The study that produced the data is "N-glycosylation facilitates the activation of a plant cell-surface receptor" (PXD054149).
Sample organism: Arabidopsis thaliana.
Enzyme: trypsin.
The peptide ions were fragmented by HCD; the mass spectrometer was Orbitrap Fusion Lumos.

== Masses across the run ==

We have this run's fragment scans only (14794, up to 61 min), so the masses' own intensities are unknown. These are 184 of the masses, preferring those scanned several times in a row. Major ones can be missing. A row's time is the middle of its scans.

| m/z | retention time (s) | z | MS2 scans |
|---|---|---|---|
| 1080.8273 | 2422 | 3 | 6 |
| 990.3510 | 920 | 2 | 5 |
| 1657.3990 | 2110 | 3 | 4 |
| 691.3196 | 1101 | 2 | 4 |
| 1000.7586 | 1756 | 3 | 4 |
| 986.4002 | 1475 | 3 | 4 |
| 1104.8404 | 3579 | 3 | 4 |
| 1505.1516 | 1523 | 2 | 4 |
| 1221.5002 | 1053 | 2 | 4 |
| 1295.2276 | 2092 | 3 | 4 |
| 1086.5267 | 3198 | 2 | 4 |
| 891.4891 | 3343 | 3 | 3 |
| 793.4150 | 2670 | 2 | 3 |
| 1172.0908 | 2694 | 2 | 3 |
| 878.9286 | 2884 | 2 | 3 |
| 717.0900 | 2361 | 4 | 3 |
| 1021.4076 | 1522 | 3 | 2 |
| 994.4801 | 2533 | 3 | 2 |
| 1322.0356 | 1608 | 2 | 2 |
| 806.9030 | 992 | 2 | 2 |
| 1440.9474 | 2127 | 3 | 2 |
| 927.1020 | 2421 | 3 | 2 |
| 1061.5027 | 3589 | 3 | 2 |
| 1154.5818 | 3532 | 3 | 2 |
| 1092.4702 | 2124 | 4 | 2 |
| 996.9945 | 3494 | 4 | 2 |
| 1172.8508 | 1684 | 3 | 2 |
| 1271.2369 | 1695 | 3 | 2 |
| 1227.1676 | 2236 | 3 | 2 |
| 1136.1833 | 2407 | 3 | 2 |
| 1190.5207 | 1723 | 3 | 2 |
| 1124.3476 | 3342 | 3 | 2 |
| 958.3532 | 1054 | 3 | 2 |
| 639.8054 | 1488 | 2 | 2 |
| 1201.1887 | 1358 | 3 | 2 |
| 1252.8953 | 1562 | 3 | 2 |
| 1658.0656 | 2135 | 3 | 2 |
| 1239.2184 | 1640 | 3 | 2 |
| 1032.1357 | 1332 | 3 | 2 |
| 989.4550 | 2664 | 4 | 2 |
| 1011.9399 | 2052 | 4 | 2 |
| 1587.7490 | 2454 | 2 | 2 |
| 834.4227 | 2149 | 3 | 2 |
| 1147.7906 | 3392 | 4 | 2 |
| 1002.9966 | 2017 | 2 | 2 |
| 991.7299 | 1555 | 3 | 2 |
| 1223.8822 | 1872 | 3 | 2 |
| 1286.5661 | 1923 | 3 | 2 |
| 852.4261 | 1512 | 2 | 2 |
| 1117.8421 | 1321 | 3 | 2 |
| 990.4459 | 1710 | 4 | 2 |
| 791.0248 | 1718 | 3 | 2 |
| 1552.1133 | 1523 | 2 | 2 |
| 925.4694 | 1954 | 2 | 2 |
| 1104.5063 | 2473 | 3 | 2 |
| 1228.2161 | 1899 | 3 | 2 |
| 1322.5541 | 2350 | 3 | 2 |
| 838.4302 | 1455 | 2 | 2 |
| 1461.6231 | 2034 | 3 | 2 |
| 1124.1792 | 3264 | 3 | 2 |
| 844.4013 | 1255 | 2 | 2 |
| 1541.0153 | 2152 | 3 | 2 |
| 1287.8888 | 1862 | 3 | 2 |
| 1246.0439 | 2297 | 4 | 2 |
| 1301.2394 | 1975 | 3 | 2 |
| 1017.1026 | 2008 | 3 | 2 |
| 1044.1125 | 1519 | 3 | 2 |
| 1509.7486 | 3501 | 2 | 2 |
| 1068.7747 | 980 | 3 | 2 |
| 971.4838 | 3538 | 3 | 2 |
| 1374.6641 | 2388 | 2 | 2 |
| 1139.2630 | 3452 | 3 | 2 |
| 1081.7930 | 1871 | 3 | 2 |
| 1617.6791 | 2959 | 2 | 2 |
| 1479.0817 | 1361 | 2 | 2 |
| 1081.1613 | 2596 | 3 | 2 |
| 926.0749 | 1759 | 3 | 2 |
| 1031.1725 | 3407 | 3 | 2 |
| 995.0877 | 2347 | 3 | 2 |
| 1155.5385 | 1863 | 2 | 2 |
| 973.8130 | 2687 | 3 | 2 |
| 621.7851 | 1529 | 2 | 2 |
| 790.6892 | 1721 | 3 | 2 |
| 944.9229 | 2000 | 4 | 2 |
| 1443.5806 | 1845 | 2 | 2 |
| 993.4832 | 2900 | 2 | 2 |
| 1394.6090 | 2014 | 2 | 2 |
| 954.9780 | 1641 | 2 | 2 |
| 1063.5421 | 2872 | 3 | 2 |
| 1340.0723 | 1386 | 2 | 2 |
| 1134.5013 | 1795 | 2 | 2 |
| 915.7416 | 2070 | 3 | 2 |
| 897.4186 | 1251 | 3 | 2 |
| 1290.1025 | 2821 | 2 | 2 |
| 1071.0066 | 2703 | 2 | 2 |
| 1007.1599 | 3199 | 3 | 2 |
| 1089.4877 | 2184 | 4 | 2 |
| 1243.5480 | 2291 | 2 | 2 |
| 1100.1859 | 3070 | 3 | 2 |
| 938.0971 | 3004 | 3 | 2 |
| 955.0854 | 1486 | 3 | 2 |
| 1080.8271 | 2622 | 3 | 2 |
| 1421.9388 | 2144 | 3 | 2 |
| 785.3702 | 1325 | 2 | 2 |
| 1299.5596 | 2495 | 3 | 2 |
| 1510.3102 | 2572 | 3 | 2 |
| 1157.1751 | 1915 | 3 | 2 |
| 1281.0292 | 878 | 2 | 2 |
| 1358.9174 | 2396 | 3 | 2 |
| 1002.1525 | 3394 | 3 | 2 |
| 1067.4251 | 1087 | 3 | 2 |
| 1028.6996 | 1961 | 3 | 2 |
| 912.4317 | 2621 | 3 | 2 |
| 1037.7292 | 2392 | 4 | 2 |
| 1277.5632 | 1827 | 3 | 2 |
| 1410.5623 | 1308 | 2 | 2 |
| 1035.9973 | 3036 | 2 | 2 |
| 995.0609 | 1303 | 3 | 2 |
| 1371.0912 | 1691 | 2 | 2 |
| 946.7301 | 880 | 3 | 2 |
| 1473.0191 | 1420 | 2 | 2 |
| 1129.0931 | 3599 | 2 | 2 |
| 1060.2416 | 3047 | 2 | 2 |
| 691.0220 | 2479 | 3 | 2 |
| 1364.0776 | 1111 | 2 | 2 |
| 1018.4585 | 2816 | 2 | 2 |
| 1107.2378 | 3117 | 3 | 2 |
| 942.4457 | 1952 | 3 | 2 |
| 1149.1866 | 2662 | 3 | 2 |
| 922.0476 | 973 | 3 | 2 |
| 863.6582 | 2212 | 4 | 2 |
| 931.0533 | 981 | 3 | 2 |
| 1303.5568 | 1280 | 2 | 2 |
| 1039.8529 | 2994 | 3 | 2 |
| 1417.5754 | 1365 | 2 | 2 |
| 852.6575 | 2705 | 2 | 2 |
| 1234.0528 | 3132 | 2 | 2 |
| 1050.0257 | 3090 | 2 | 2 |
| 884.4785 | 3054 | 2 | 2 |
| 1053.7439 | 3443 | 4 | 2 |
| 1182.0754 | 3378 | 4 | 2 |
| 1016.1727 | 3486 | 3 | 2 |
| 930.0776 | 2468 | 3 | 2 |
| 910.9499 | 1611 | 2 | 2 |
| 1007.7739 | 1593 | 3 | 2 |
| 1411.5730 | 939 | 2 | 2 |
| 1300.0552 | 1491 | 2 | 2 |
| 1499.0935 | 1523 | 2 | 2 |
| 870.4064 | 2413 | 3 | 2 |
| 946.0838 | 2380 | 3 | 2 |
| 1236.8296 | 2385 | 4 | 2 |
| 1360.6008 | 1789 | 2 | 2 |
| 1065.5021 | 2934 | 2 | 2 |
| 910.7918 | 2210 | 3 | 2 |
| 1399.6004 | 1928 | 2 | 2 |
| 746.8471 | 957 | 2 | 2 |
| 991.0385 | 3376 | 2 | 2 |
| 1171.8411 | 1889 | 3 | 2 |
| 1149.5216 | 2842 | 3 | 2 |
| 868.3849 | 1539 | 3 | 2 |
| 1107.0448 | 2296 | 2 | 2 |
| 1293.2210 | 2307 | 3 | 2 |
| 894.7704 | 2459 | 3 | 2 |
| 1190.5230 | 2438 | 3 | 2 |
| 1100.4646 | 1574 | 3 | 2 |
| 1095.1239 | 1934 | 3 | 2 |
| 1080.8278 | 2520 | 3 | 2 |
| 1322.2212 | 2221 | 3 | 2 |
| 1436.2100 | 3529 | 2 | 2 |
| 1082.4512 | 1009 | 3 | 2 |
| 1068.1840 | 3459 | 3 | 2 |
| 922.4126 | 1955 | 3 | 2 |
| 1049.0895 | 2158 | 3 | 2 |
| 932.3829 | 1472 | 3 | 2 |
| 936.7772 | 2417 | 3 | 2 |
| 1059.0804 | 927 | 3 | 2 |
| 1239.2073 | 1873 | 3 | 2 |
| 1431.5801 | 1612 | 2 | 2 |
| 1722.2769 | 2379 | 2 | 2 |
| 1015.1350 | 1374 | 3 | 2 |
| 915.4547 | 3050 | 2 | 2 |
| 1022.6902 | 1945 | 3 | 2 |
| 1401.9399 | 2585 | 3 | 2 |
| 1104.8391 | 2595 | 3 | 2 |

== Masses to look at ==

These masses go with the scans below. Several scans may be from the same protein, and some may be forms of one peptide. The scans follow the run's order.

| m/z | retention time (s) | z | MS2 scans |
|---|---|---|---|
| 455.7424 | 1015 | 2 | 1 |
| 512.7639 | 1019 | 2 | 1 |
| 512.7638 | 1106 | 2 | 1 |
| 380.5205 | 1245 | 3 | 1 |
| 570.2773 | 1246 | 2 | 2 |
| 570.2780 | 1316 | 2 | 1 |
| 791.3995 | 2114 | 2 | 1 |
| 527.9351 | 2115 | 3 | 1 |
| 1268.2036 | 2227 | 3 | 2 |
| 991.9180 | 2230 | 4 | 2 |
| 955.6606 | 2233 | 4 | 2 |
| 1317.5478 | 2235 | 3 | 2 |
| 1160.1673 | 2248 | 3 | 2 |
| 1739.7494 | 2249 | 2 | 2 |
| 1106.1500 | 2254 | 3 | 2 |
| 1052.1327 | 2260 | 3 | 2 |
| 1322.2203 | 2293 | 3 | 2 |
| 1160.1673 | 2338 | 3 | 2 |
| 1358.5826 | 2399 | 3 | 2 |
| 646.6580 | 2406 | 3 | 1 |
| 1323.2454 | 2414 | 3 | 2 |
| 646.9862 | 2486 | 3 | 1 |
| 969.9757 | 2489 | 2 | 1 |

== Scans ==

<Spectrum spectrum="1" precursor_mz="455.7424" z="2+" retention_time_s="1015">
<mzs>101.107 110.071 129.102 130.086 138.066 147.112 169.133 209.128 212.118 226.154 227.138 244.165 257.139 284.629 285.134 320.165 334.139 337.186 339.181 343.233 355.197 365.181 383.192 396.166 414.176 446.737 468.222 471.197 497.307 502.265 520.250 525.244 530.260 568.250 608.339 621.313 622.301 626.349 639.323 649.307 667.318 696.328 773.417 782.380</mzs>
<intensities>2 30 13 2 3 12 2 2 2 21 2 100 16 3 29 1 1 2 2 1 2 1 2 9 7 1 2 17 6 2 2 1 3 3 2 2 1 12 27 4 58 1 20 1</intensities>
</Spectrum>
Ion assignments:
101.107 → Imm-K
110.071 → Imm-H
129.102 → y1-H2O+
130.086 → y1-NH3+
147.112 → y1+
226.154 → y2-H2O+
227.138 → y2-NH3+
244.165 → y2+
257.139 → a2+
284.629 → b5++
285.134 → b2+
334.139 → internal FEG
343.233 → y3+
383.192 → internal EGPV
396.166 → b3-H2O+
414.176 → b3+
446.737 → parent-H2O++
471.197 → b4+
497.307 → y5+
568.250 → b5+
608.339 → y6-H2O+
626.349 → y6+
639.323 → a6+
649.307 → b6-H2O+
667.318 → b6+
773.417 → y7+
Best candidate: HFEGPVPK
ID confidence: 99%
Source protein: MDIS1-interacting receptor like kinase 2 (MIK2, Q8VZG8)

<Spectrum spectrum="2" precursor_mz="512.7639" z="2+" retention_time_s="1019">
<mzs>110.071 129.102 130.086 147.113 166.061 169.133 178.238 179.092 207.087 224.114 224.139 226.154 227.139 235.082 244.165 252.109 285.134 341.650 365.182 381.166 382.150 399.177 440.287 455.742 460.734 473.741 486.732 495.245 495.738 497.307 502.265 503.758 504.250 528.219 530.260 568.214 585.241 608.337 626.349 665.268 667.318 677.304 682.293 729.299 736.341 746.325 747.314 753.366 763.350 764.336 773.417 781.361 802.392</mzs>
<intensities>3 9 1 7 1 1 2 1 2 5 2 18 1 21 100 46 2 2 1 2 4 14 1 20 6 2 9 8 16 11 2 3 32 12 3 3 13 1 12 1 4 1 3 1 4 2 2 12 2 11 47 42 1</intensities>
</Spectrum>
Against scan 1, the neutral mass is about 114.04 Da heavier. Recurring here: that scan's y1+, y2+, y5+, y6+ and y7+. Moved by the same mass, divided by the ion's charge: scan 1's b2+ to 399.177 (b3+ here), b3+ to 528.219 (b4+ here), b4+ to 585.241 (b5+ here), b5+ to 682.293 (b6+ here), b5++ to 341.650 (b6++ here).
Ion assignments:
110.071 → Imm-H
129.102 → y1-H2O+
130.086 → y1-NH3+
147.113 → y1+
224.114 → a2+
226.154 → y2-H2O+
227.139 → y2-NH3+
235.082 → b2-NH3+
244.165 → y2+
252.109 → b2+
285.134 → internal HF
341.650 → b6++
381.166 → b3-H2O+
382.150 → b3-NH3+
399.177 → b3+
440.287 → y4+
455.742 → y8++
497.307 → y5+
503.758 → parent-H2O++
504.250 → parent-NH3++
528.219 → b4+
568.214 → b5-NH3+
585.241 → b5+
608.337 → y6-H2O+
626.349 → y6+
665.268 → b6-NH3+
682.293 → b6+
753.366 → a7+
763.350 → b7-H2O+
764.336 → b7-NH3+
773.417 → y7+
781.361 → b7+
Best candidate: NHFEGPVPK
ID confidence: 99%
Source protein: MDIS1-interacting receptor like kinase 2 (MIK2, Q8VZG8)

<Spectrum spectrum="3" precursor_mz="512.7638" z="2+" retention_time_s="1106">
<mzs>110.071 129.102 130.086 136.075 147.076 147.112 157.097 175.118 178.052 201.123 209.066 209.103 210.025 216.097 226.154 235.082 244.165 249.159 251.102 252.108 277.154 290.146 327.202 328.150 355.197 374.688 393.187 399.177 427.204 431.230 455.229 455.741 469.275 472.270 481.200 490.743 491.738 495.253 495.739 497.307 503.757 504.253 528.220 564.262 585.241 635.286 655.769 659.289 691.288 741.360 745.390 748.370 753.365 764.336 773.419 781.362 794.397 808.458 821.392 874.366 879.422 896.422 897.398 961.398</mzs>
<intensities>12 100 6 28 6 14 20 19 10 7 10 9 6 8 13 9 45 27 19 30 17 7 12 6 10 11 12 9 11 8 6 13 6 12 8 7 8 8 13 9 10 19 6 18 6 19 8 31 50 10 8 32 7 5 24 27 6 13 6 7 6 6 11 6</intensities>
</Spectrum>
The same precursor as scan 2. Shared peaks include that scan's b4+, b5+, b7+, y1+, y2+, y5+, y7+ and y8++.
Ion assignments:
110.071 → Imm-H
129.102 → y1-H2O+
130.086 → y1-NH3+
147.112 → y1+
226.154 → y2-H2O+
235.082 → b2-NH3+
244.165 → y2+
249.159 → y5++
252.108 → b2+
399.177 → b3+
455.741 → y8++
497.307 → y5+
503.757 → parent-H2O++
504.253 → parent-NH3++
528.220 → b4+
585.241 → b5+
753.365 → a7+
764.336 → b7-NH3+
773.419 → y7+
781.362 → b7+
Best candidate: NHFEGPVPK
ID confidence: 99%
Source protein: MDIS1-interacting receptor like kinase 2 (MIK2, Q8VZG8)

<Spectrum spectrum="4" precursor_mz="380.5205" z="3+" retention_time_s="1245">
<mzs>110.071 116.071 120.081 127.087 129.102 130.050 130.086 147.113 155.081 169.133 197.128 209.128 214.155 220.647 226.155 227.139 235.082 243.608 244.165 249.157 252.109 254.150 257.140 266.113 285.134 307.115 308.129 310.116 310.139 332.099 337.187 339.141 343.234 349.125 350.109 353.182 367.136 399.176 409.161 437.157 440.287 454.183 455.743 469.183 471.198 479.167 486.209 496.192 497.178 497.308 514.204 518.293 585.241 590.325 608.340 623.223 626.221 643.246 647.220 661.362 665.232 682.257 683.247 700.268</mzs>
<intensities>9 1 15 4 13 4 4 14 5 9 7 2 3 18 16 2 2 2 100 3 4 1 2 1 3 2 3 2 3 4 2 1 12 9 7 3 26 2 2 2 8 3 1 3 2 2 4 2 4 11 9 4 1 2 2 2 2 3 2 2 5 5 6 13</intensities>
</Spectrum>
Compared with scan 2, the neutral mass is about 115.03 Da heavier. Recurring here: that scan's y1+, y2+, y4+, y5+ and y8++. Moved by the same mass: scan 2's b2+ to 367.136 (b3+ here), b3+ to 514.204 (b4+ here), b4+ to 643.246 (b5+ here), b5+ to 700.268 (b6+ here).
Ion assignments:
110.071 → Imm-H
120.081 → Imm-F
127.087 → internal GP-CO
129.102 → y1-H2O+
130.086 → y1-NH3+
147.113 → y1+
155.081 → internal GP
169.133 → internal PV-CO
197.128 → internal PV
220.647 → y4++
226.155 → y2-H2O+
227.139 → y2-NH3+
244.165 → y2+
249.157 → y5++
252.109 → internal NH
254.150 → internal GPV
257.140 → internal HF-CO
285.134 → internal HF
339.141 → a3+
343.234 → y3+
349.125 → b3-H2O+
350.109 → b3-NH3+
367.136 → b3+
399.176 → internal NHF
440.287 → y4+
455.743 → y8++
471.198 → internal HFEG
486.209 → a4+
496.192 → b4-H2O+
497.178 → b4-NH3+
497.308 → y5+
514.204 → b4+
608.340 → y6-H2O+
626.221 → b5-NH3+
643.246 → b5+
682.257 → b6-H2O+
683.247 → b6-NH3+
700.268 → b6+
Best candidate: DNHFEGPVPK
ID confidence: 99%
Source protein: MDIS1-interacting receptor like kinase 2 (MIK2, Q8VZG8)

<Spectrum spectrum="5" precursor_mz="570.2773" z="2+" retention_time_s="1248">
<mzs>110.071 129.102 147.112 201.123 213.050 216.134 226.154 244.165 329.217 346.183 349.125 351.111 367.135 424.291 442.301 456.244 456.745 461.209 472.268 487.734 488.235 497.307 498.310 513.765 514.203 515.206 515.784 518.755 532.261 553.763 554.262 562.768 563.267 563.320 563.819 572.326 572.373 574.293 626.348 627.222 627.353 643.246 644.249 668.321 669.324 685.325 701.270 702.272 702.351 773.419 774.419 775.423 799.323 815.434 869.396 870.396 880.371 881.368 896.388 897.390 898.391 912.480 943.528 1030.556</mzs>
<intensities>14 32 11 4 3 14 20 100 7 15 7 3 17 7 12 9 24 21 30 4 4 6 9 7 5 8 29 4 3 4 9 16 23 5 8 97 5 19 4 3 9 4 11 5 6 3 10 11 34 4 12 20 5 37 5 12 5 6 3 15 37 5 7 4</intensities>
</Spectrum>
The same neutral mass as scan 4, at another charge and at about the same time. The peaks in common include that scan's b3+, b4+, b5+, y1+, y2+ and y5+.
Ion assignments:
110.071 → Imm-H
129.102 → y1-H2O+
147.112 → y1+
213.050 → b2-NH3+
226.154 → y2-H2O+
244.165 → y2+
349.125 → b3-H2O+
367.135 → b3+
497.307 → y5+
514.203 → b4+
626.348 → y6+
643.246 → b5+
773.419 → y7+
896.388 → b8+
Best candidate: DNHFEGPVPK
ID confidence: 99%
Source protein: MDIS1-interacting receptor like kinase 2 (MIK2, Q8VZG8)

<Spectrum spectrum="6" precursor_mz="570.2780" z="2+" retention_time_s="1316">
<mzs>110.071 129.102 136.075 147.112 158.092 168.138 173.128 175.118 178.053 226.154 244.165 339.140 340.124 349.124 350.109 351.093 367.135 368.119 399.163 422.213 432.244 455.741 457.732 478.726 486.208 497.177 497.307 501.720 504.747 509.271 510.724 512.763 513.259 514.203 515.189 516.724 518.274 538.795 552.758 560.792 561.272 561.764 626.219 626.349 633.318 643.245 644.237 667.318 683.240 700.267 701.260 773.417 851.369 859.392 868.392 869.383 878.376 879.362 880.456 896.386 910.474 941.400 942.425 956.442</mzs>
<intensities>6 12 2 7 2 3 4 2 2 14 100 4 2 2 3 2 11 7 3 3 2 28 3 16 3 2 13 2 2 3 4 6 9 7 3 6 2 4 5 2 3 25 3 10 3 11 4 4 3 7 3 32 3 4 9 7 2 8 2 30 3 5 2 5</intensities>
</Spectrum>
Same precursor as scan 5. The peaks in common include that scan's b4+, b5+, b8+, y1+, y2+, y5+, y6+ and y7+.
Ion assignments:
110.071 → Imm-H
129.102 → y1-H2O+
147.112 → y1+
226.154 → y2-H2O+
244.165 → y2+
339.140 → a3+
349.124 → b3-H2O+
350.109 → b3-NH3+
367.135 → b3+
399.163 → b7++
455.741 → y8++
486.208 → a4+
497.177 → b4-NH3+
497.307 → y5+
512.763 → y9++
514.203 → b4+
561.272 → parent-H2O++
561.764 → parent-NH3++
626.219 → b5-NH3+
626.349 → y6+
643.245 → b5+
683.240 → b6-NH3+
700.267 → b6+
773.417 → y7+
868.392 → a8+
878.376 → b8-H2O+
879.362 → b8-NH3+
896.386 → b8+
910.474 → y8+
Best candidate: DNHFEGPVPK
ID confidence: 99%
Source protein: MDIS1-interacting receptor like kinase 2 (MIK2, Q8VZG8)

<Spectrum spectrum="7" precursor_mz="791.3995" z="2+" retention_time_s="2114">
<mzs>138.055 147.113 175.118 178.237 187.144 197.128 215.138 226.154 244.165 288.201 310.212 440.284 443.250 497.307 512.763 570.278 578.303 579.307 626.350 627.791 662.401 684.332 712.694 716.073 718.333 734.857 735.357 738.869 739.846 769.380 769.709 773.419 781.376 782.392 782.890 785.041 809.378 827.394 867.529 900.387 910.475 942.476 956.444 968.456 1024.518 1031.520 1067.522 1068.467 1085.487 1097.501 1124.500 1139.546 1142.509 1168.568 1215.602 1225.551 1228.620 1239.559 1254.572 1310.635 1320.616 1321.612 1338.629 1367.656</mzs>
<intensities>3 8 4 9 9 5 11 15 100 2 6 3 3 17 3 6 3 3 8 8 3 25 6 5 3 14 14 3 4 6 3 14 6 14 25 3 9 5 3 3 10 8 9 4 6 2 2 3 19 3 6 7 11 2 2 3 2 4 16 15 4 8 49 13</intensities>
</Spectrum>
Compared with scan 6, the neutral mass is about 442.24 Da heavier. The peaks in common include scan 6's y1+, y2+, y5+, y6+, y7+, y8+ and y9++. Shifted by that mass: that scan's b3+ to 809.378 (b7+ here), b4+ to 956.444 (b8+ here), b5+ to 1085.487 (b9+ here), b6+ to 1142.509 (b10+ here), b8+ to 1338.629 (b12+ here).
Ion assignments:
147.113 → y1+
187.144 → a2+
197.128 → b2-H2O+
215.138 → b2+
226.154 → y2-H2O+
244.165 → y2+
310.212 → b3-H2O+
440.284 → y4+
443.250 → b4+
497.307 → y5+
512.763 → y9++
570.278 → y10++
626.350 → y6+
627.791 → y11++
684.332 → y12++
734.857 → y13++
735.357 → y13++ isotope
773.419 → y7+
782.392 → parent-H2O++
782.890 → parent-NH3++
809.378 → b7+
910.475 → y8+
956.444 → b8+
1024.518 → y9+
1068.467 → b9-NH3+
1085.487 → b9+
1124.500 → b10-H2O+
1139.546 → y10+
1142.509 → b10+
1239.559 → b11+
1254.572 → y11+
1310.635 → a12+
1320.616 → b12-H2O+
1321.612 → b12-NH3+
1338.629 → b12+
1367.656 → y12+
Best candidate: LTLDDNHFEGPVPK
ID confidence: 99%
Source protein: MDIS1-interacting receptor like kinase 2 (MIK2, Q8VZG8)

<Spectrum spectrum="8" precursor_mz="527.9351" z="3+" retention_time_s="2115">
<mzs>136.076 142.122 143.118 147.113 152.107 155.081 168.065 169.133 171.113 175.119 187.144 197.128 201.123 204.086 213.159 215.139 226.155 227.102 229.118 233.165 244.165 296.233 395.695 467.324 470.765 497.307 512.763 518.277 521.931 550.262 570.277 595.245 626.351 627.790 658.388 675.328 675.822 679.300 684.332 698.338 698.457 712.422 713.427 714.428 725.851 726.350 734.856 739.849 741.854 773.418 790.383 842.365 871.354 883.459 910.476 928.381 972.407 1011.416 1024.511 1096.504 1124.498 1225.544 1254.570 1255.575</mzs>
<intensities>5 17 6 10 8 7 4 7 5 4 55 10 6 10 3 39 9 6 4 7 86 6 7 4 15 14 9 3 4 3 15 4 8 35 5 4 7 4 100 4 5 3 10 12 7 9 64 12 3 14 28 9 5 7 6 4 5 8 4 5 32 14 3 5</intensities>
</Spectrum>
The same neutral mass as scan 7, in a different charge state and at about the same time. The peaks in common include that scan's y8+, y9+, y9++, y10++, y11+, y11++, y12++ and y13++.
Ion assignments:
147.113 → y1+
155.081 → internal GP
187.144 → a2+
197.128 → b2-H2O+
201.123 → internal LD-CO
215.139 → b2+
226.155 → y2-H2O+
229.118 → internal LD
244.165 → y2+
497.307 → y5+
512.763 → y9++
521.931 → parent-H2O+++
570.277 → y10++
626.351 → y6+
627.790 → y11++
675.328 → y12-H2O++
675.822 → y12-NH3++
684.332 → y12++
725.851 → y13-H2O++
726.350 → y13-H2O++ isotope
734.856 → y13++
773.418 → y7+
910.476 → y8+
1024.511 → y9+
1124.498 → b10-H2O+
1254.570 → y11+
1255.575 → y11+ isotope
Best candidate: LTLDDNHFEGPVPK
ID confidence: 99%
Source protein: MDIS1-interacting receptor like kinase 2 (MIK2, Q8VZG8)

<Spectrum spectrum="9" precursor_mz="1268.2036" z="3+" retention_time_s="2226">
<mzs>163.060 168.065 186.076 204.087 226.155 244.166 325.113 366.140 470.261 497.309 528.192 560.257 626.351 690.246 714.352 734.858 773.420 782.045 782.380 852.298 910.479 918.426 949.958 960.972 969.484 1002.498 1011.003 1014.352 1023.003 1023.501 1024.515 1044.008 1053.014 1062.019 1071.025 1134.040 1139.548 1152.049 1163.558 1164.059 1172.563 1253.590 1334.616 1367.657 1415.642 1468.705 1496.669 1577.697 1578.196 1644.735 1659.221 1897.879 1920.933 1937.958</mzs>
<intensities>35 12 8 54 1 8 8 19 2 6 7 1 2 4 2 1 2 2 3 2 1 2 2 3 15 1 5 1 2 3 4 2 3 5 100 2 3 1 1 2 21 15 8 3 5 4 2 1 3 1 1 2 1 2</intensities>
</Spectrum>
Ion assignments:
168.065 → oxonium HexNAc-2H2O
186.076 → oxonium HexNAc-H2O
204.087 → oxonium HexNAc
226.155 → y2-H2O+
244.166 → y2+
366.140 → oxonium HexHexNAc
470.261 → b4+
497.309 → y5+
528.192 → oxonium Hex2HexNAc
626.351 → y6+
714.352 → Y1+++
734.858 → y13++
773.420 → y7+
782.045 → Y2+++
782.380 → Y2+++ isotope
910.479 → y8+
969.484 → Y0++
1024.515 → y9+
1071.025 → Y1++
1139.548 → y10+
1172.563 → Y2++
1253.590 → Y3++
1334.616 → Y4++
1367.657 → y12+
1415.642 → Y5++
1468.705 → y13+
1937.958 → Y0+
Best candidate: LEN[Glycan:HexNAc2Hex9]LTLDDNHFEGPVPK
ID confidence: 90%
Source protein: MDIS1-interacting receptor like kinase 2 (MIK2, Q8VZG8)

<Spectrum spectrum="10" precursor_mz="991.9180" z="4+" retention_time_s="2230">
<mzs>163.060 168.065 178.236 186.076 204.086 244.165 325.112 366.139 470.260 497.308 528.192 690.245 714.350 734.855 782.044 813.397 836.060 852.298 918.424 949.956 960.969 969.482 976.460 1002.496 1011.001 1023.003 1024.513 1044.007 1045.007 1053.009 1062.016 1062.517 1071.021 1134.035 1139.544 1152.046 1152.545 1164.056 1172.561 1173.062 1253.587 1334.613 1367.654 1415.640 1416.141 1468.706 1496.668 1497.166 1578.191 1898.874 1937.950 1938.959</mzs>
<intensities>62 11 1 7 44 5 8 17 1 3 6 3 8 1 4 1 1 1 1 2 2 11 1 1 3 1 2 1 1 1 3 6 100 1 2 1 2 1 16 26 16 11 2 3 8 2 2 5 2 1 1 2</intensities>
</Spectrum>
Ion assignments:
168.065 → oxonium HexNAc-2H2O
186.076 → oxonium HexNAc-H2O
204.086 → oxonium HexNAc
244.165 → y2+
366.139 → oxonium HexHexNAc
470.260 → b4+
497.308 → y5+
528.192 → oxonium Hex2HexNAc
714.350 → Y1+++
734.855 → y13++
782.044 → Y2+++
836.060 → Y3+++
969.482 → Y0++
1024.513 → y9+
1071.021 → Y1++
1139.544 → y10+
1172.561 → Y2++
1173.062 → Y2++ isotope
1253.587 → Y3++
1334.613 → Y4++
1367.654 → y12+
1415.640 → Y5++
1416.141 → Y5++ isotope
1468.706 → y13+
1937.950 → Y0+
1938.959 → Y0+ isotope
Best candidate: LEN[Glycan:HexNAc2Hex10]LTLDDNHFEGPVPK
ID confidence: 90%
Source protein: MDIS1-interacting receptor like kinase 2 (MIK2, Q8VZG8)

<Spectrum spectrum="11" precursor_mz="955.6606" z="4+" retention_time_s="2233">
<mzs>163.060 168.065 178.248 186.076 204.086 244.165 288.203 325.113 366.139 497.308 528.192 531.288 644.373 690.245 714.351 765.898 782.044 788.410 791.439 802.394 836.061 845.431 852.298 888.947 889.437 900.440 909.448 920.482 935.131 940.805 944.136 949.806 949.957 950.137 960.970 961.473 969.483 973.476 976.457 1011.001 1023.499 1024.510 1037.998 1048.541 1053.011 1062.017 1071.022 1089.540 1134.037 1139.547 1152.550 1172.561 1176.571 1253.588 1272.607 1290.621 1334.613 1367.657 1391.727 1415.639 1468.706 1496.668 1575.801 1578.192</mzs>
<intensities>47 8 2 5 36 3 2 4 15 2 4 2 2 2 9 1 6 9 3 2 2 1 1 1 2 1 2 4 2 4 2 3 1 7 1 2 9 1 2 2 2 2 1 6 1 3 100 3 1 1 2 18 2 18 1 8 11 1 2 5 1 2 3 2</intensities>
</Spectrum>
Ion assignments:
168.065 → oxonium HexNAc-2H2O
186.076 → oxonium HexNAc-H2O
204.086 → oxonium HexNAc
244.165 → y2+
366.139 → oxonium HexHexNAc
497.308 → y5+
528.192 → oxonium Hex2HexNAc
714.351 → Y1+++
782.044 → Y2+++
836.061 → Y3+++
969.483 → Y0++
1024.510 → y9+
1071.022 → Y1++
1139.547 → y10+
1172.561 → Y2++
1253.588 → Y3++
1334.613 → Y4++
1367.657 → y12+
1415.639 → Y5++
1468.706 → y13+
Best candidate: LENLTLDDNHFEGPVPK carrying about 1882 Da of N-glycan of unsettled composition
ID confidence: 90%
Source protein: MDIS1-interacting receptor like kinase 2 (MIK2, Q8VZG8)

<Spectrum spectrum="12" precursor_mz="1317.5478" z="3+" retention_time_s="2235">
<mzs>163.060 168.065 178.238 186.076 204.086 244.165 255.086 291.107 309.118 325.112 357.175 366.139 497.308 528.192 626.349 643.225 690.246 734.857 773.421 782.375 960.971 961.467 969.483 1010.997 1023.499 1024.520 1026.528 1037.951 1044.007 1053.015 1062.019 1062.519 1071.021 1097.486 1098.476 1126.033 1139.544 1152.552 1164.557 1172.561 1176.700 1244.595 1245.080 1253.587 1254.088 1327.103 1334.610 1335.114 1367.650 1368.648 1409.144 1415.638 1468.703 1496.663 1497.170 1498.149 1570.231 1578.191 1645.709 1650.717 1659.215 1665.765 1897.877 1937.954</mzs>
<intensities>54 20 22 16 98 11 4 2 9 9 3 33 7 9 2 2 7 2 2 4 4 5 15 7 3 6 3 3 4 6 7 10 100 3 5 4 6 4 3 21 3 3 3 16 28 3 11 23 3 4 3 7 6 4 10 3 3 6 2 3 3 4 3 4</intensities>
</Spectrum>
Ion assignments:
168.065 → oxonium HexNAc-2H2O
186.076 → oxonium HexNAc-H2O
204.086 → oxonium HexNAc
244.165 → y2+
357.175 → b3+
366.139 → oxonium HexHexNAc
497.308 → y5+
528.192 → oxonium Hex2HexNAc
626.349 → y6+
734.857 → y13++
773.421 → y7+
969.483 → Y0++
1024.520 → y9+
1071.021 → Y1++
1139.544 → y10+
1172.561 → Y2++
1253.587 → Y3++
1254.088 → Y3++ isotope
1334.610 → Y4++
1335.114 → Y4++ isotope
1367.650 → y12+
1368.648 → y12+ isotope
1415.638 → Y5++
1468.703 → y13+
1937.954 → Y0+
Best candidate: LENLTLDDNHFEGPVPK carrying about 2011 Da of N-glycan of unsettled composition, taking the precursor as the M+2 isotope peak
ID confidence: 90%
Source protein: MDIS1-interacting receptor like kinase 2 (MIK2, Q8VZG8)

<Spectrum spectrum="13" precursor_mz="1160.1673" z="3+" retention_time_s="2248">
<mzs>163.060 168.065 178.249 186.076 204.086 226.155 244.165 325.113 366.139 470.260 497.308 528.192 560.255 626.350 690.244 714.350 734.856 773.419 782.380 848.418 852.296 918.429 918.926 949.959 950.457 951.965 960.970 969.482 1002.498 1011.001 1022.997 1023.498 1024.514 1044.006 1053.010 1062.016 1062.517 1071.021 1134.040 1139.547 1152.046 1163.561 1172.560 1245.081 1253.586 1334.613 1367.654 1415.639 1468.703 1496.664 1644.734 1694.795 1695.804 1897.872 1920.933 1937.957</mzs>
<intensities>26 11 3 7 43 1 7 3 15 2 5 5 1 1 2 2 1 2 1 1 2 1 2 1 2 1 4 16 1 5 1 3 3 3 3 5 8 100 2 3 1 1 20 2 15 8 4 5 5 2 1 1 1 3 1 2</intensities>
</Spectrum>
Ion assignments:
168.065 → oxonium HexNAc-2H2O
186.076 → oxonium HexNAc-H2O
204.086 → oxonium HexNAc
226.155 → y2-H2O+
244.165 → y2+
366.139 → oxonium HexHexNAc
470.260 → b4+
497.308 → y5+
528.192 → oxonium Hex2HexNAc
626.350 → y6+
714.350 → Y1+++
734.856 → y13++
773.419 → y7+
848.418 → y15++
969.482 → Y0++
1024.514 → y9+
1071.021 → Y1++
1139.547 → y10+
1172.560 → Y2++
1253.586 → Y3++
1334.613 → Y4++
1367.654 → y12+
1415.639 → Y5++
1468.703 → y13+
1694.795 → b15+
1695.804 → b15+ isotope
1937.957 → Y0+
Best candidate: LEN[Glycan:HexNAc2Hex7]LTLDDNHFEGPVPK
ID confidence: 90%
Source protein: MDIS1-interacting receptor like kinase 2 (MIK2, Q8VZG8)

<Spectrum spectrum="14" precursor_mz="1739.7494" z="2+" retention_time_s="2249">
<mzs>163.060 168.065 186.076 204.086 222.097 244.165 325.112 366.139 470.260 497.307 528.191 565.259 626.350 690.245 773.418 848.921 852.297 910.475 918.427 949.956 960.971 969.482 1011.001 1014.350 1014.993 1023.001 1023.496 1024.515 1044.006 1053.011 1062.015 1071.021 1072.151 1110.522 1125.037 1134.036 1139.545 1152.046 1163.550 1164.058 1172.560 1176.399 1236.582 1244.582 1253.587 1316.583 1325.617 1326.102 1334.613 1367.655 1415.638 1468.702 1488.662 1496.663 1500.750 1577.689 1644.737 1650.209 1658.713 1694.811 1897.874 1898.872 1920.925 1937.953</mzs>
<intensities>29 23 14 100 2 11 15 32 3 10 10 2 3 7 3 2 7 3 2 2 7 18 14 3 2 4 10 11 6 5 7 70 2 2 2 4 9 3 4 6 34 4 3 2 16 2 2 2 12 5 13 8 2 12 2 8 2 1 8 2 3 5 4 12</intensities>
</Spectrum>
Ion assignments:
168.065 → oxonium HexNAc-2H2O
186.076 → oxonium HexNAc-H2O
204.086 → oxonium HexNAc
244.165 → y2+
366.139 → oxonium HexHexNAc
470.260 → b4+
497.307 → y5+
528.191 → oxonium Hex2HexNAc
626.350 → y6+
773.418 → y7+
910.475 → y8+
969.482 → Y0++
1024.515 → y9+
1071.021 → Y1++
1139.545 → y10+
1172.560 → Y2++
1253.587 → Y3++
1334.613 → Y4++
1367.655 → y12+
1415.638 → Y5++
1468.702 → y13+
1694.811 → b15+
1937.953 → Y0+
Best candidate: LEN[Glycan:HexNAc2Hex7]LTLDDNHFEGPVPK
ID confidence: 90%
Source protein: MDIS1-interacting receptor like kinase 2 (MIK2, Q8VZG8)

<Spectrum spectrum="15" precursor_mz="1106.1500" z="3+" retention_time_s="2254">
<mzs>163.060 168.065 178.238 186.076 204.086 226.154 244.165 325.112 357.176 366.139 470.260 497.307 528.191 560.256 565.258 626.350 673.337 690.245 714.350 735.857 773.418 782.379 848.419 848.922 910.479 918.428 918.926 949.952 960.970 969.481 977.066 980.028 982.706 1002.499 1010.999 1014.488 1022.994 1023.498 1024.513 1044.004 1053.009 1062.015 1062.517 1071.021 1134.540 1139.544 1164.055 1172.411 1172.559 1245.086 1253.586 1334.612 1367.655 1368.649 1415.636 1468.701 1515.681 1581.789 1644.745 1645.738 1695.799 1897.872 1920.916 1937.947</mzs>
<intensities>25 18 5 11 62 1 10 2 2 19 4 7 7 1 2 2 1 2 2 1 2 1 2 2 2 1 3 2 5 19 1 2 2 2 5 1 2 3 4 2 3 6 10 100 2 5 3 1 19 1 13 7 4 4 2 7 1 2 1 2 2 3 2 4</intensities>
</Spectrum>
Ion assignments:
168.065 → oxonium HexNAc-2H2O
186.076 → oxonium HexNAc-H2O
204.086 → oxonium HexNAc
226.154 → y2-H2O+
244.165 → y2+
357.176 → b3+
366.139 → oxonium HexHexNAc
470.260 → b4+
497.307 → y5+
528.191 → oxonium Hex2HexNAc
626.350 → y6+
714.350 → Y1+++
773.418 → y7+
848.419 → y15++
848.922 → y15++ isotope
910.479 → y8+
969.481 → Y0++
1024.513 → y9+
1071.021 → Y1++
1139.544 → y10+
1172.559 → Y2++
1253.586 → Y3++
1334.612 → Y4++
1367.655 → y12+
1368.649 → y12+ isotope
1415.636 → Y5++
1468.701 → y13+
1581.789 → y14+
1937.947 → Y0+
Best candidate: LEN[Glycan:HexNAc2Hex6]LTLDDNHFEGPVPK
ID confidence: 90%
Source protein: MDIS1-interacting receptor like kinase 2 (MIK2, Q8VZG8)

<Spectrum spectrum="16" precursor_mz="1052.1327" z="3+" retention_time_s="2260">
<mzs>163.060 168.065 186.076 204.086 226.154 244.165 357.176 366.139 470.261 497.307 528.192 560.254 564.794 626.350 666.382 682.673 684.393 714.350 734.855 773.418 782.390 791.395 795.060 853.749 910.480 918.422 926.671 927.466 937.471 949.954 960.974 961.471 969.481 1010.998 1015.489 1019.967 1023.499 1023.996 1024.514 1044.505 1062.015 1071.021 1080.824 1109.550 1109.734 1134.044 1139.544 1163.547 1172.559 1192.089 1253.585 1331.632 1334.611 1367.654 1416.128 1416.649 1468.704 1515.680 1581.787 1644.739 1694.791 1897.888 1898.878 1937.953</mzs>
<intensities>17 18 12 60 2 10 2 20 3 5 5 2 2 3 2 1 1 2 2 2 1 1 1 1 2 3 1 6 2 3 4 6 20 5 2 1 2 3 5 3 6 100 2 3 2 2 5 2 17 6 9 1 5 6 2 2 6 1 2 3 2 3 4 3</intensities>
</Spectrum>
Ion assignments:
168.065 → oxonium HexNAc-2H2O
186.076 → oxonium HexNAc-H2O
204.086 → oxonium HexNAc
226.154 → y2-H2O+
244.165 → y2+
357.176 → b3+
366.139 → oxonium HexHexNAc
470.261 → b4+
497.307 → y5+
528.192 → oxonium Hex2HexNAc
626.350 → y6+
666.382 → b6-H2O+
684.393 → b6+
714.350 → Y1+++
734.855 → y13++
773.418 → y7+
782.390 → b7-NH3+
791.395 → y14++
910.480 → y8+
969.481 → Y0++
1024.514 → y9+
1071.021 → Y1++
1139.544 → y10+
1172.559 → Y2++
1253.585 → Y3++
1334.611 → Y4++
1367.654 → y12+
1468.704 → y13+
1581.787 → y14+
1694.791 → b15+
1937.953 → Y0+
Best candidate: LEN[Glycan:HexNAc2Hex5]LTLDDNHFEGPVPK
ID confidence: 90%
Source protein: MDIS1-interacting receptor like kinase 2 (MIK2, Q8VZG8)

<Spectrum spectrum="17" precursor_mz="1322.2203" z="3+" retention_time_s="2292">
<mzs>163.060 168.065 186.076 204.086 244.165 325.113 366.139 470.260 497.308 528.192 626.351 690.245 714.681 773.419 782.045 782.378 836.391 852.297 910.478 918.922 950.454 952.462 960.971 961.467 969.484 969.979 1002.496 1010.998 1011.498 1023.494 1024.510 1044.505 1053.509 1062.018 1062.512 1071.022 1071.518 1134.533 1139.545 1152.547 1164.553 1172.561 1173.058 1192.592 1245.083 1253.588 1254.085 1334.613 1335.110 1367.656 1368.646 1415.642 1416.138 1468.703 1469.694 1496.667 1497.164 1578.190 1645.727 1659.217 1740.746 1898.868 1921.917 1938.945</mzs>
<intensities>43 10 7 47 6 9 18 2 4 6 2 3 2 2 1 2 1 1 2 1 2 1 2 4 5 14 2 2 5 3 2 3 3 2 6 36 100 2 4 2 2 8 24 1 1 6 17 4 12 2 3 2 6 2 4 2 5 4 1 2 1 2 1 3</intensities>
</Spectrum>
Ion assignments:
168.065 → oxonium HexNAc-2H2O
186.076 → oxonium HexNAc-H2O
204.086 → oxonium HexNAc
244.165 → y2+
366.139 → oxonium HexHexNAc
470.260 → b4+
497.308 → y5+
528.192 → oxonium Hex2HexNAc
626.351 → y6+
773.419 → y7+
782.045 → Y2+++
782.378 → Y2+++ isotope
910.478 → y8+
969.484 → Y0++
1071.022 → Y1++
1139.545 → y10+
1172.561 → Y2++
1253.588 → Y3++
1254.085 → Y3++ isotope
1334.613 → Y4++
1335.110 → Y4++ isotope
1367.656 → y12+
1415.642 → Y5++
1416.138 → Y5++ isotope
1468.703 → y13+
Best candidate: LEN[Glycan:HexNAc2Hex10]LTLDDNHFEGPVPK
ID confidence: 90%
Source protein: MDIS1-interacting receptor like kinase 2 (MIK2, Q8VZG8)

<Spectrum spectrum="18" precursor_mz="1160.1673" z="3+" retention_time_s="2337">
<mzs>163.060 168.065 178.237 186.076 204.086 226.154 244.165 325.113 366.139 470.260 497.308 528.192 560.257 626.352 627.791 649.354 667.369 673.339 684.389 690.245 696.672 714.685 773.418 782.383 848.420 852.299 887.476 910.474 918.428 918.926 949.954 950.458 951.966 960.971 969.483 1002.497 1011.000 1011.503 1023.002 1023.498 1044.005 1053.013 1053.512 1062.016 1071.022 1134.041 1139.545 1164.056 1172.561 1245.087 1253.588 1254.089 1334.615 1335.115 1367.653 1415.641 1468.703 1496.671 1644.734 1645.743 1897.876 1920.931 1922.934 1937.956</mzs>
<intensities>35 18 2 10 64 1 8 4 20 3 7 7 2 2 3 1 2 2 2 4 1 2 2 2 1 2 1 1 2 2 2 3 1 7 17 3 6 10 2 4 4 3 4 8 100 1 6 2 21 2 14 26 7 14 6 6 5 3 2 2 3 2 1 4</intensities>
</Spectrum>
Ion assignments:
168.065 → oxonium HexNAc-2H2O
186.076 → oxonium HexNAc-H2O
204.086 → oxonium HexNAc
226.154 → y2-H2O+
244.165 → y2+
366.139 → oxonium HexHexNAc
470.260 → b4+
497.308 → y5+
528.192 → oxonium Hex2HexNAc
626.352 → y6+
627.791 → y11++
667.369 → b6-NH3+
684.389 → b6+
773.418 → y7+
848.420 → y15++
910.474 → y8+
969.483 → Y0++
1071.022 → Y1++
1139.545 → y10+
1172.561 → Y2++
1253.588 → Y3++
1254.089 → Y3++ isotope
1334.615 → Y4++
1335.115 → Y4++ isotope
1367.653 → y12+
1415.641 → Y5++
1468.703 → y13+
1937.956 → Y0+
Best candidate: LEN[Glycan:HexNAc2Hex7]LTLDDNHFEGPVPK
ID confidence: 90%
Source protein: MDIS1-interacting receptor like kinase 2 (MIK2, Q8VZG8)

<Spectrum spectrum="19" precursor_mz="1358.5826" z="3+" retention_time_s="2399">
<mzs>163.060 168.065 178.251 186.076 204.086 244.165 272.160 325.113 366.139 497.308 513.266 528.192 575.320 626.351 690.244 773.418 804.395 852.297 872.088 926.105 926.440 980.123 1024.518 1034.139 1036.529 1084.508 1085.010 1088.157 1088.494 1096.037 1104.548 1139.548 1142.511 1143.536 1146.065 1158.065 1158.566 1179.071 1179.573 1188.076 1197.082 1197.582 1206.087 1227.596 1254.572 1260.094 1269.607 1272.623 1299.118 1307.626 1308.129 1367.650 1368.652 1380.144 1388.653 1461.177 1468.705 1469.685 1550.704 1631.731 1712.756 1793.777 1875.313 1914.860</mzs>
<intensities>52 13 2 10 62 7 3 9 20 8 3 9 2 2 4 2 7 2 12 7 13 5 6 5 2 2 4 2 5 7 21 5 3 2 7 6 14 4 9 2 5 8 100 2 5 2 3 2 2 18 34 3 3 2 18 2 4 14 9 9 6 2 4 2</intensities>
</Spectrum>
Ion assignments: -
Best candidate: none found

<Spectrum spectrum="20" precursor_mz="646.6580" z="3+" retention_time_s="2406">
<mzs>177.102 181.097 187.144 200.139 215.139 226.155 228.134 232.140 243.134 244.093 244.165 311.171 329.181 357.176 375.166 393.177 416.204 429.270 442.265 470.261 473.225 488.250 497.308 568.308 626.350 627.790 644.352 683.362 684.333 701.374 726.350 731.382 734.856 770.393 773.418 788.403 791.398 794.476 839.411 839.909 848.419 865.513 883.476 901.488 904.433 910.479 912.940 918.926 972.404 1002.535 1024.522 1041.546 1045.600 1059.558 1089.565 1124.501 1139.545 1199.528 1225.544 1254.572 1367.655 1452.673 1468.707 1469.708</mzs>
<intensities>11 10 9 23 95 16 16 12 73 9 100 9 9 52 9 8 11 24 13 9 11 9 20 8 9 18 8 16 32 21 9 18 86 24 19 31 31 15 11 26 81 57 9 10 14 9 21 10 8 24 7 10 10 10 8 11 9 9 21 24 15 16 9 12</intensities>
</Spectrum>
Against scan 7, this peptide measures about 356.17 Da heavier. The peaks in common include scan 7's y8+, y9+, y10+, y11+, y11++, y12+, y12++ and y13++.
Ion assignments:
200.139 → internal NL-CO
215.139 → a2+
226.155 → y2-H2O+
228.134 → internal NL
243.134 → b2+
244.093 → internal EN
244.165 → y2+
329.181 → a3+
357.176 → b3+
442.265 → a4+
470.261 → b4+
497.308 → y5+
626.350 → y6+
627.790 → y11++
684.333 → y12++
734.856 → y13++
773.418 → y7+
791.398 → y14++
839.411 → y15-H2O++
839.909 → y15-NH3++
848.419 → y15++
904.433 → y16-NH3++
910.479 → y8+
912.940 → y16++
1024.522 → y9+
1139.545 → y10+
1254.572 → y11+
1367.655 → y12+
1468.707 → y13+
1469.708 → y13+ isotope
Best candidate: LENLTLDDNHFEGPVPK
ID confidence: 99%
Source protein: MDIS1-interacting receptor like kinase 2 (MIK2, Q8VZG8)

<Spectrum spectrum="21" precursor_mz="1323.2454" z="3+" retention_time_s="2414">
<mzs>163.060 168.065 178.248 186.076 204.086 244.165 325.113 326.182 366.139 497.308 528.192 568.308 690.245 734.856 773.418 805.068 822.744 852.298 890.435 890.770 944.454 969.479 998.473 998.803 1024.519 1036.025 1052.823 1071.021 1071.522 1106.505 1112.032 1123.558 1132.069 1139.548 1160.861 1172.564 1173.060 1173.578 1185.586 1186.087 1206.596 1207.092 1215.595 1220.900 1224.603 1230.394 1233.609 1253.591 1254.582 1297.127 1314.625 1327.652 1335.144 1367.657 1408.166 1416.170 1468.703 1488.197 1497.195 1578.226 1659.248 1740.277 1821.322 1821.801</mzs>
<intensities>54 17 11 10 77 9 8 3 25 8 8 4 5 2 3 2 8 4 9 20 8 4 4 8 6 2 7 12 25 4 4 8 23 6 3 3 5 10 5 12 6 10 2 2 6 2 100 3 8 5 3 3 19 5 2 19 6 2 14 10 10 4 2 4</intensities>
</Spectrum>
Ion assignments:
168.065 → oxonium HexNAc-2H2O
186.076 → oxonium HexNAc-H2O
204.086 → oxonium HexNAc
244.165 → y2+
366.139 → oxonium HexHexNAc
497.308 → y5+
528.192 → oxonium Hex2HexNAc
734.856 → y13++
773.418 → y7+
969.479 → Y0++
1024.519 → y9+
1071.021 → Y1++
1071.522 → Y1++ isotope
1139.548 → y10+
1172.564 → Y2++
1173.060 → Y2++ isotope
1253.591 → Y3++
1254.582 → y11+
1367.657 → y12+
1468.703 → y13+
Best candidate: LEN[Glycan:HexNAc6Hex5]LTLDDNHFEGPVPK at M+1
ID confidence: 90%
Source protein: MDIS1-interacting receptor like kinase 2 (MIK2, Q8VZG8)

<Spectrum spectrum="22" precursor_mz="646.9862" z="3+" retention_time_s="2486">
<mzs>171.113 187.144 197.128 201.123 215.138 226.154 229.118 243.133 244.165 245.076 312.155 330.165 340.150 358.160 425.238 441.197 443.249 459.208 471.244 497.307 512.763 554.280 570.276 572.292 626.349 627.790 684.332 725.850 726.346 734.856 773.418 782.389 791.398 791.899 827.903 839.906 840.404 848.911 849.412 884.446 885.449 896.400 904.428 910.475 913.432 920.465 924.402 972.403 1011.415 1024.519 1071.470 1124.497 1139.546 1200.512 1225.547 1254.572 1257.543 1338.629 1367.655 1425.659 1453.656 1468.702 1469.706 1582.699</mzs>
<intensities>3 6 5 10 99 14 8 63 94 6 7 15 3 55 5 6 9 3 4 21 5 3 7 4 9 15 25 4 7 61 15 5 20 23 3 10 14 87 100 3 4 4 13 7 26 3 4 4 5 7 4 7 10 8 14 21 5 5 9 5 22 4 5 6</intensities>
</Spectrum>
Relative to scan 20, the neutral mass is about 0.98 Da heavier. Recurring here: that scan's y10+, y11+, y11++, y12+, y12++, y13+, y13++ and y14++. Moved by the same mass, divided by the ion's charge: that scan's b3+ to 358.160, b4+ to 471.244, y15++ to 848.911, y16++ to 913.432.
Ion assignments:
197.128 → internal PV
201.123 → internal N[Deamidated]L-CO
215.138 → a2+
226.154 → y2-H2O+
229.118 → internal N[Deamidated]L
243.133 → b2+
244.165 → y2+
245.076 → internal EN[Deamidated]
330.165 → a3+
340.150 → b3-H2O+
358.160 → b3+
443.249 → a4+
459.208 → internal EN[Deamidated]LT
471.244 → b4+
497.307 → y5+
512.763 → y9++
554.280 → b5-H2O+
570.276 → y10++
572.292 → b5+
626.349 → y6+
627.790 → y11++
684.332 → y12++
725.850 → y13-H2O++
726.346 → y13-NH3++
734.856 → y13++
773.418 → y7+
782.389 → b7-H2O+
791.398 → y14++
791.899 → y14++ isotope
839.906 → y15-H2O++
840.404 → y15-NH3++
848.911 → y15++
849.412 → y15++ isotope
904.428 → y16-H2O++
910.475 → y8+
913.432 → y16++
1024.519 → y9+
1139.546 → y10+
1254.572 → y11+
1367.655 → y12+
1468.702 → y13+
1469.706 → y13+ isotope
Best candidate: LEN[Deamidated]LTLDDNHFEGPVPK
ID confidence: 99%
Source protein: MDIS1-interacting receptor like kinase 2 (MIK2, Q8VZG8)

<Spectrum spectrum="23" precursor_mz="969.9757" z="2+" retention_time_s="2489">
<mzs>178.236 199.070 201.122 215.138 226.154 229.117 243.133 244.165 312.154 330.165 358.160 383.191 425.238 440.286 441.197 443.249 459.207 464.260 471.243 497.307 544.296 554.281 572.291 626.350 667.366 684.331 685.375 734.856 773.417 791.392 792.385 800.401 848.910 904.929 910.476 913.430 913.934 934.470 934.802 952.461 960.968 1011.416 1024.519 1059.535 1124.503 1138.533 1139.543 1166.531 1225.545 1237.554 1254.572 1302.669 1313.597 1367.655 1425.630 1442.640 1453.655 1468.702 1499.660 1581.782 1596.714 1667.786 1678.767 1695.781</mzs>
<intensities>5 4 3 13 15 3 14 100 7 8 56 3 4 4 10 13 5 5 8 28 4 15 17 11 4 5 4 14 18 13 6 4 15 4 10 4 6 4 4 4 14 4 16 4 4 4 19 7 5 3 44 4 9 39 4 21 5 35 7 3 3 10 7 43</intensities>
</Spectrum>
Same neutral mass as scan 22, in a different charge state and at about the same time. Recurring here: that scan's y11+, y12+, y12++, y13+, y13++, y14++, y15++ and y16++.
Ion assignments:
201.122 → internal N[Deamidated]L-CO
215.138 → a2+
226.154 → y2-H2O+
229.117 → internal N[Deamidated]L
243.133 → b2+
244.165 → y2+
330.165 → a3+
358.160 → b3+
383.191 → internal EGPV
440.286 → y4+
443.249 → a4+
459.207 → internal EN[Deamidated]LT
471.243 → b4+
497.307 → y5+
544.296 → a5+
554.281 → b5-H2O+
572.291 → b5+
626.350 → y6+
667.366 → b6-H2O+
684.331 → y12++
685.375 → b6+
734.856 → y13++
773.417 → y7+
791.392 → y14++
800.401 → b7+
848.910 → y15++
910.476 → y8+
913.430 → y16++
913.934 → y16++ isotope
960.968 → parent-H2O++
1024.519 → y9+
1138.533 → a10+
1139.543 → y10+
1166.531 → b10+
1237.554 → y11-NH3+
1254.572 → y11+
1313.597 → b11+
1367.655 → y12+
1442.640 → b12+
1468.702 → y13+
1499.660 → b13+
1581.782 → y14+
1596.714 → b14+
1667.786 → a15+
1678.767 → b15-NH3+
1695.781 → b15+
Best candidate: LEN[Deamidated]LTLDDNHFEGPVPK
ID confidence: 99%
Source protein: MDIS1-interacting receptor like kinase 2 (MIK2, Q8VZG8)

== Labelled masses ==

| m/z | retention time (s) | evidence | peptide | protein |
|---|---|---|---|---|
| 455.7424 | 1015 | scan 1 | HFEGPVPK | MIK2 |
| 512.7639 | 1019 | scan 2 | NHFEGPVPK | MIK2 |
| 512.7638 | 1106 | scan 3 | NHFEGPVPK | MIK2 |
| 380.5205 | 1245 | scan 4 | DNHFEGPVPK | MIK2 |
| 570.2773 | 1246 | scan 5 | DNHFEGPVPK | MIK2 |
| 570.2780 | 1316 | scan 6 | DNHFEGPVPK | MIK2 |
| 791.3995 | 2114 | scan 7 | LTLDDNHFEGPVPK | MIK2 |
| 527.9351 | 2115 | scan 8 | LTLDDNHFEGPVPK | MIK2 |
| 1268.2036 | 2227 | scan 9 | LEN[Glycan:HexNAc2Hex9]LTLDDNHFEGPVPK | MIK2 |
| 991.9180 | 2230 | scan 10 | LEN[Glycan:HexNAc2Hex10]LTLDDNHFEGPVPK | MIK2 |
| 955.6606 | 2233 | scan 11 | LENLTLDDNHFEGPVPK carrying about 1882 Da of N-glycan of unsettled composition | MIK2 |
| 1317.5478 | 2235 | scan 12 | LENLTLDDNHFEGPVPK, glycosylated (about 2011 Da of glycan, composition uncertain), taking the precursor as the M+2 isotope peak | MIK2 |
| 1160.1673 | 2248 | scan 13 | LEN[Glycan:HexNAc2Hex7]LTLDDNHFEGPVPK | MIK2 |
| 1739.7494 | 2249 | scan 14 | LEN[Glycan:HexNAc2Hex7]LTLDDNHFEGPVPK | MIK2 |
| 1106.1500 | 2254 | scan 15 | LEN[Glycan:HexNAc2Hex6]LTLDDNHFEGPVPK | MIK2 |
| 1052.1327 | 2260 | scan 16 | LEN[Glycan:HexNAc2Hex5]LTLDDNHFEGPVPK | MIK2 |
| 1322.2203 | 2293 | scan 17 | LEN[Glycan:HexNAc2Hex10]LTLDDNHFEGPVPK | MIK2 |
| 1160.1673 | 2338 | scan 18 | LEN[Glycan:HexNAc2Hex7]LTLDDNHFEGPVPK | MIK2 |
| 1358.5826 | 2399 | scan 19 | unassigned | - |
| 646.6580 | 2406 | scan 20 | LENLTLDDNHFEGPVPK | MIK2 |
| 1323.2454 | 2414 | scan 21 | LEN[Glycan:HexNAc6Hex5]LTLDDNHFEGPVPK at M+1 | MIK2 |
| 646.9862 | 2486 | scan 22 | LEN[Deamidated]LTLDDNHFEGPVPK | MIK2 |
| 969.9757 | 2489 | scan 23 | LEN[Deamidated]LTLDDNHFEGPVPK | MIK2 |

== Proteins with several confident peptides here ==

- Scans 1, 2, 3, 4, 5, 6, 7, 8, 9, 10, 11, 12, 13, 14, 15, 16, 17, 18, 20, 21, 22 and 23: 5 peptides of MDIS1-interacting receptor like kinase 2 (MIK2, Q8VZG8). These scans cover residues 408-424 of its 1045 residues.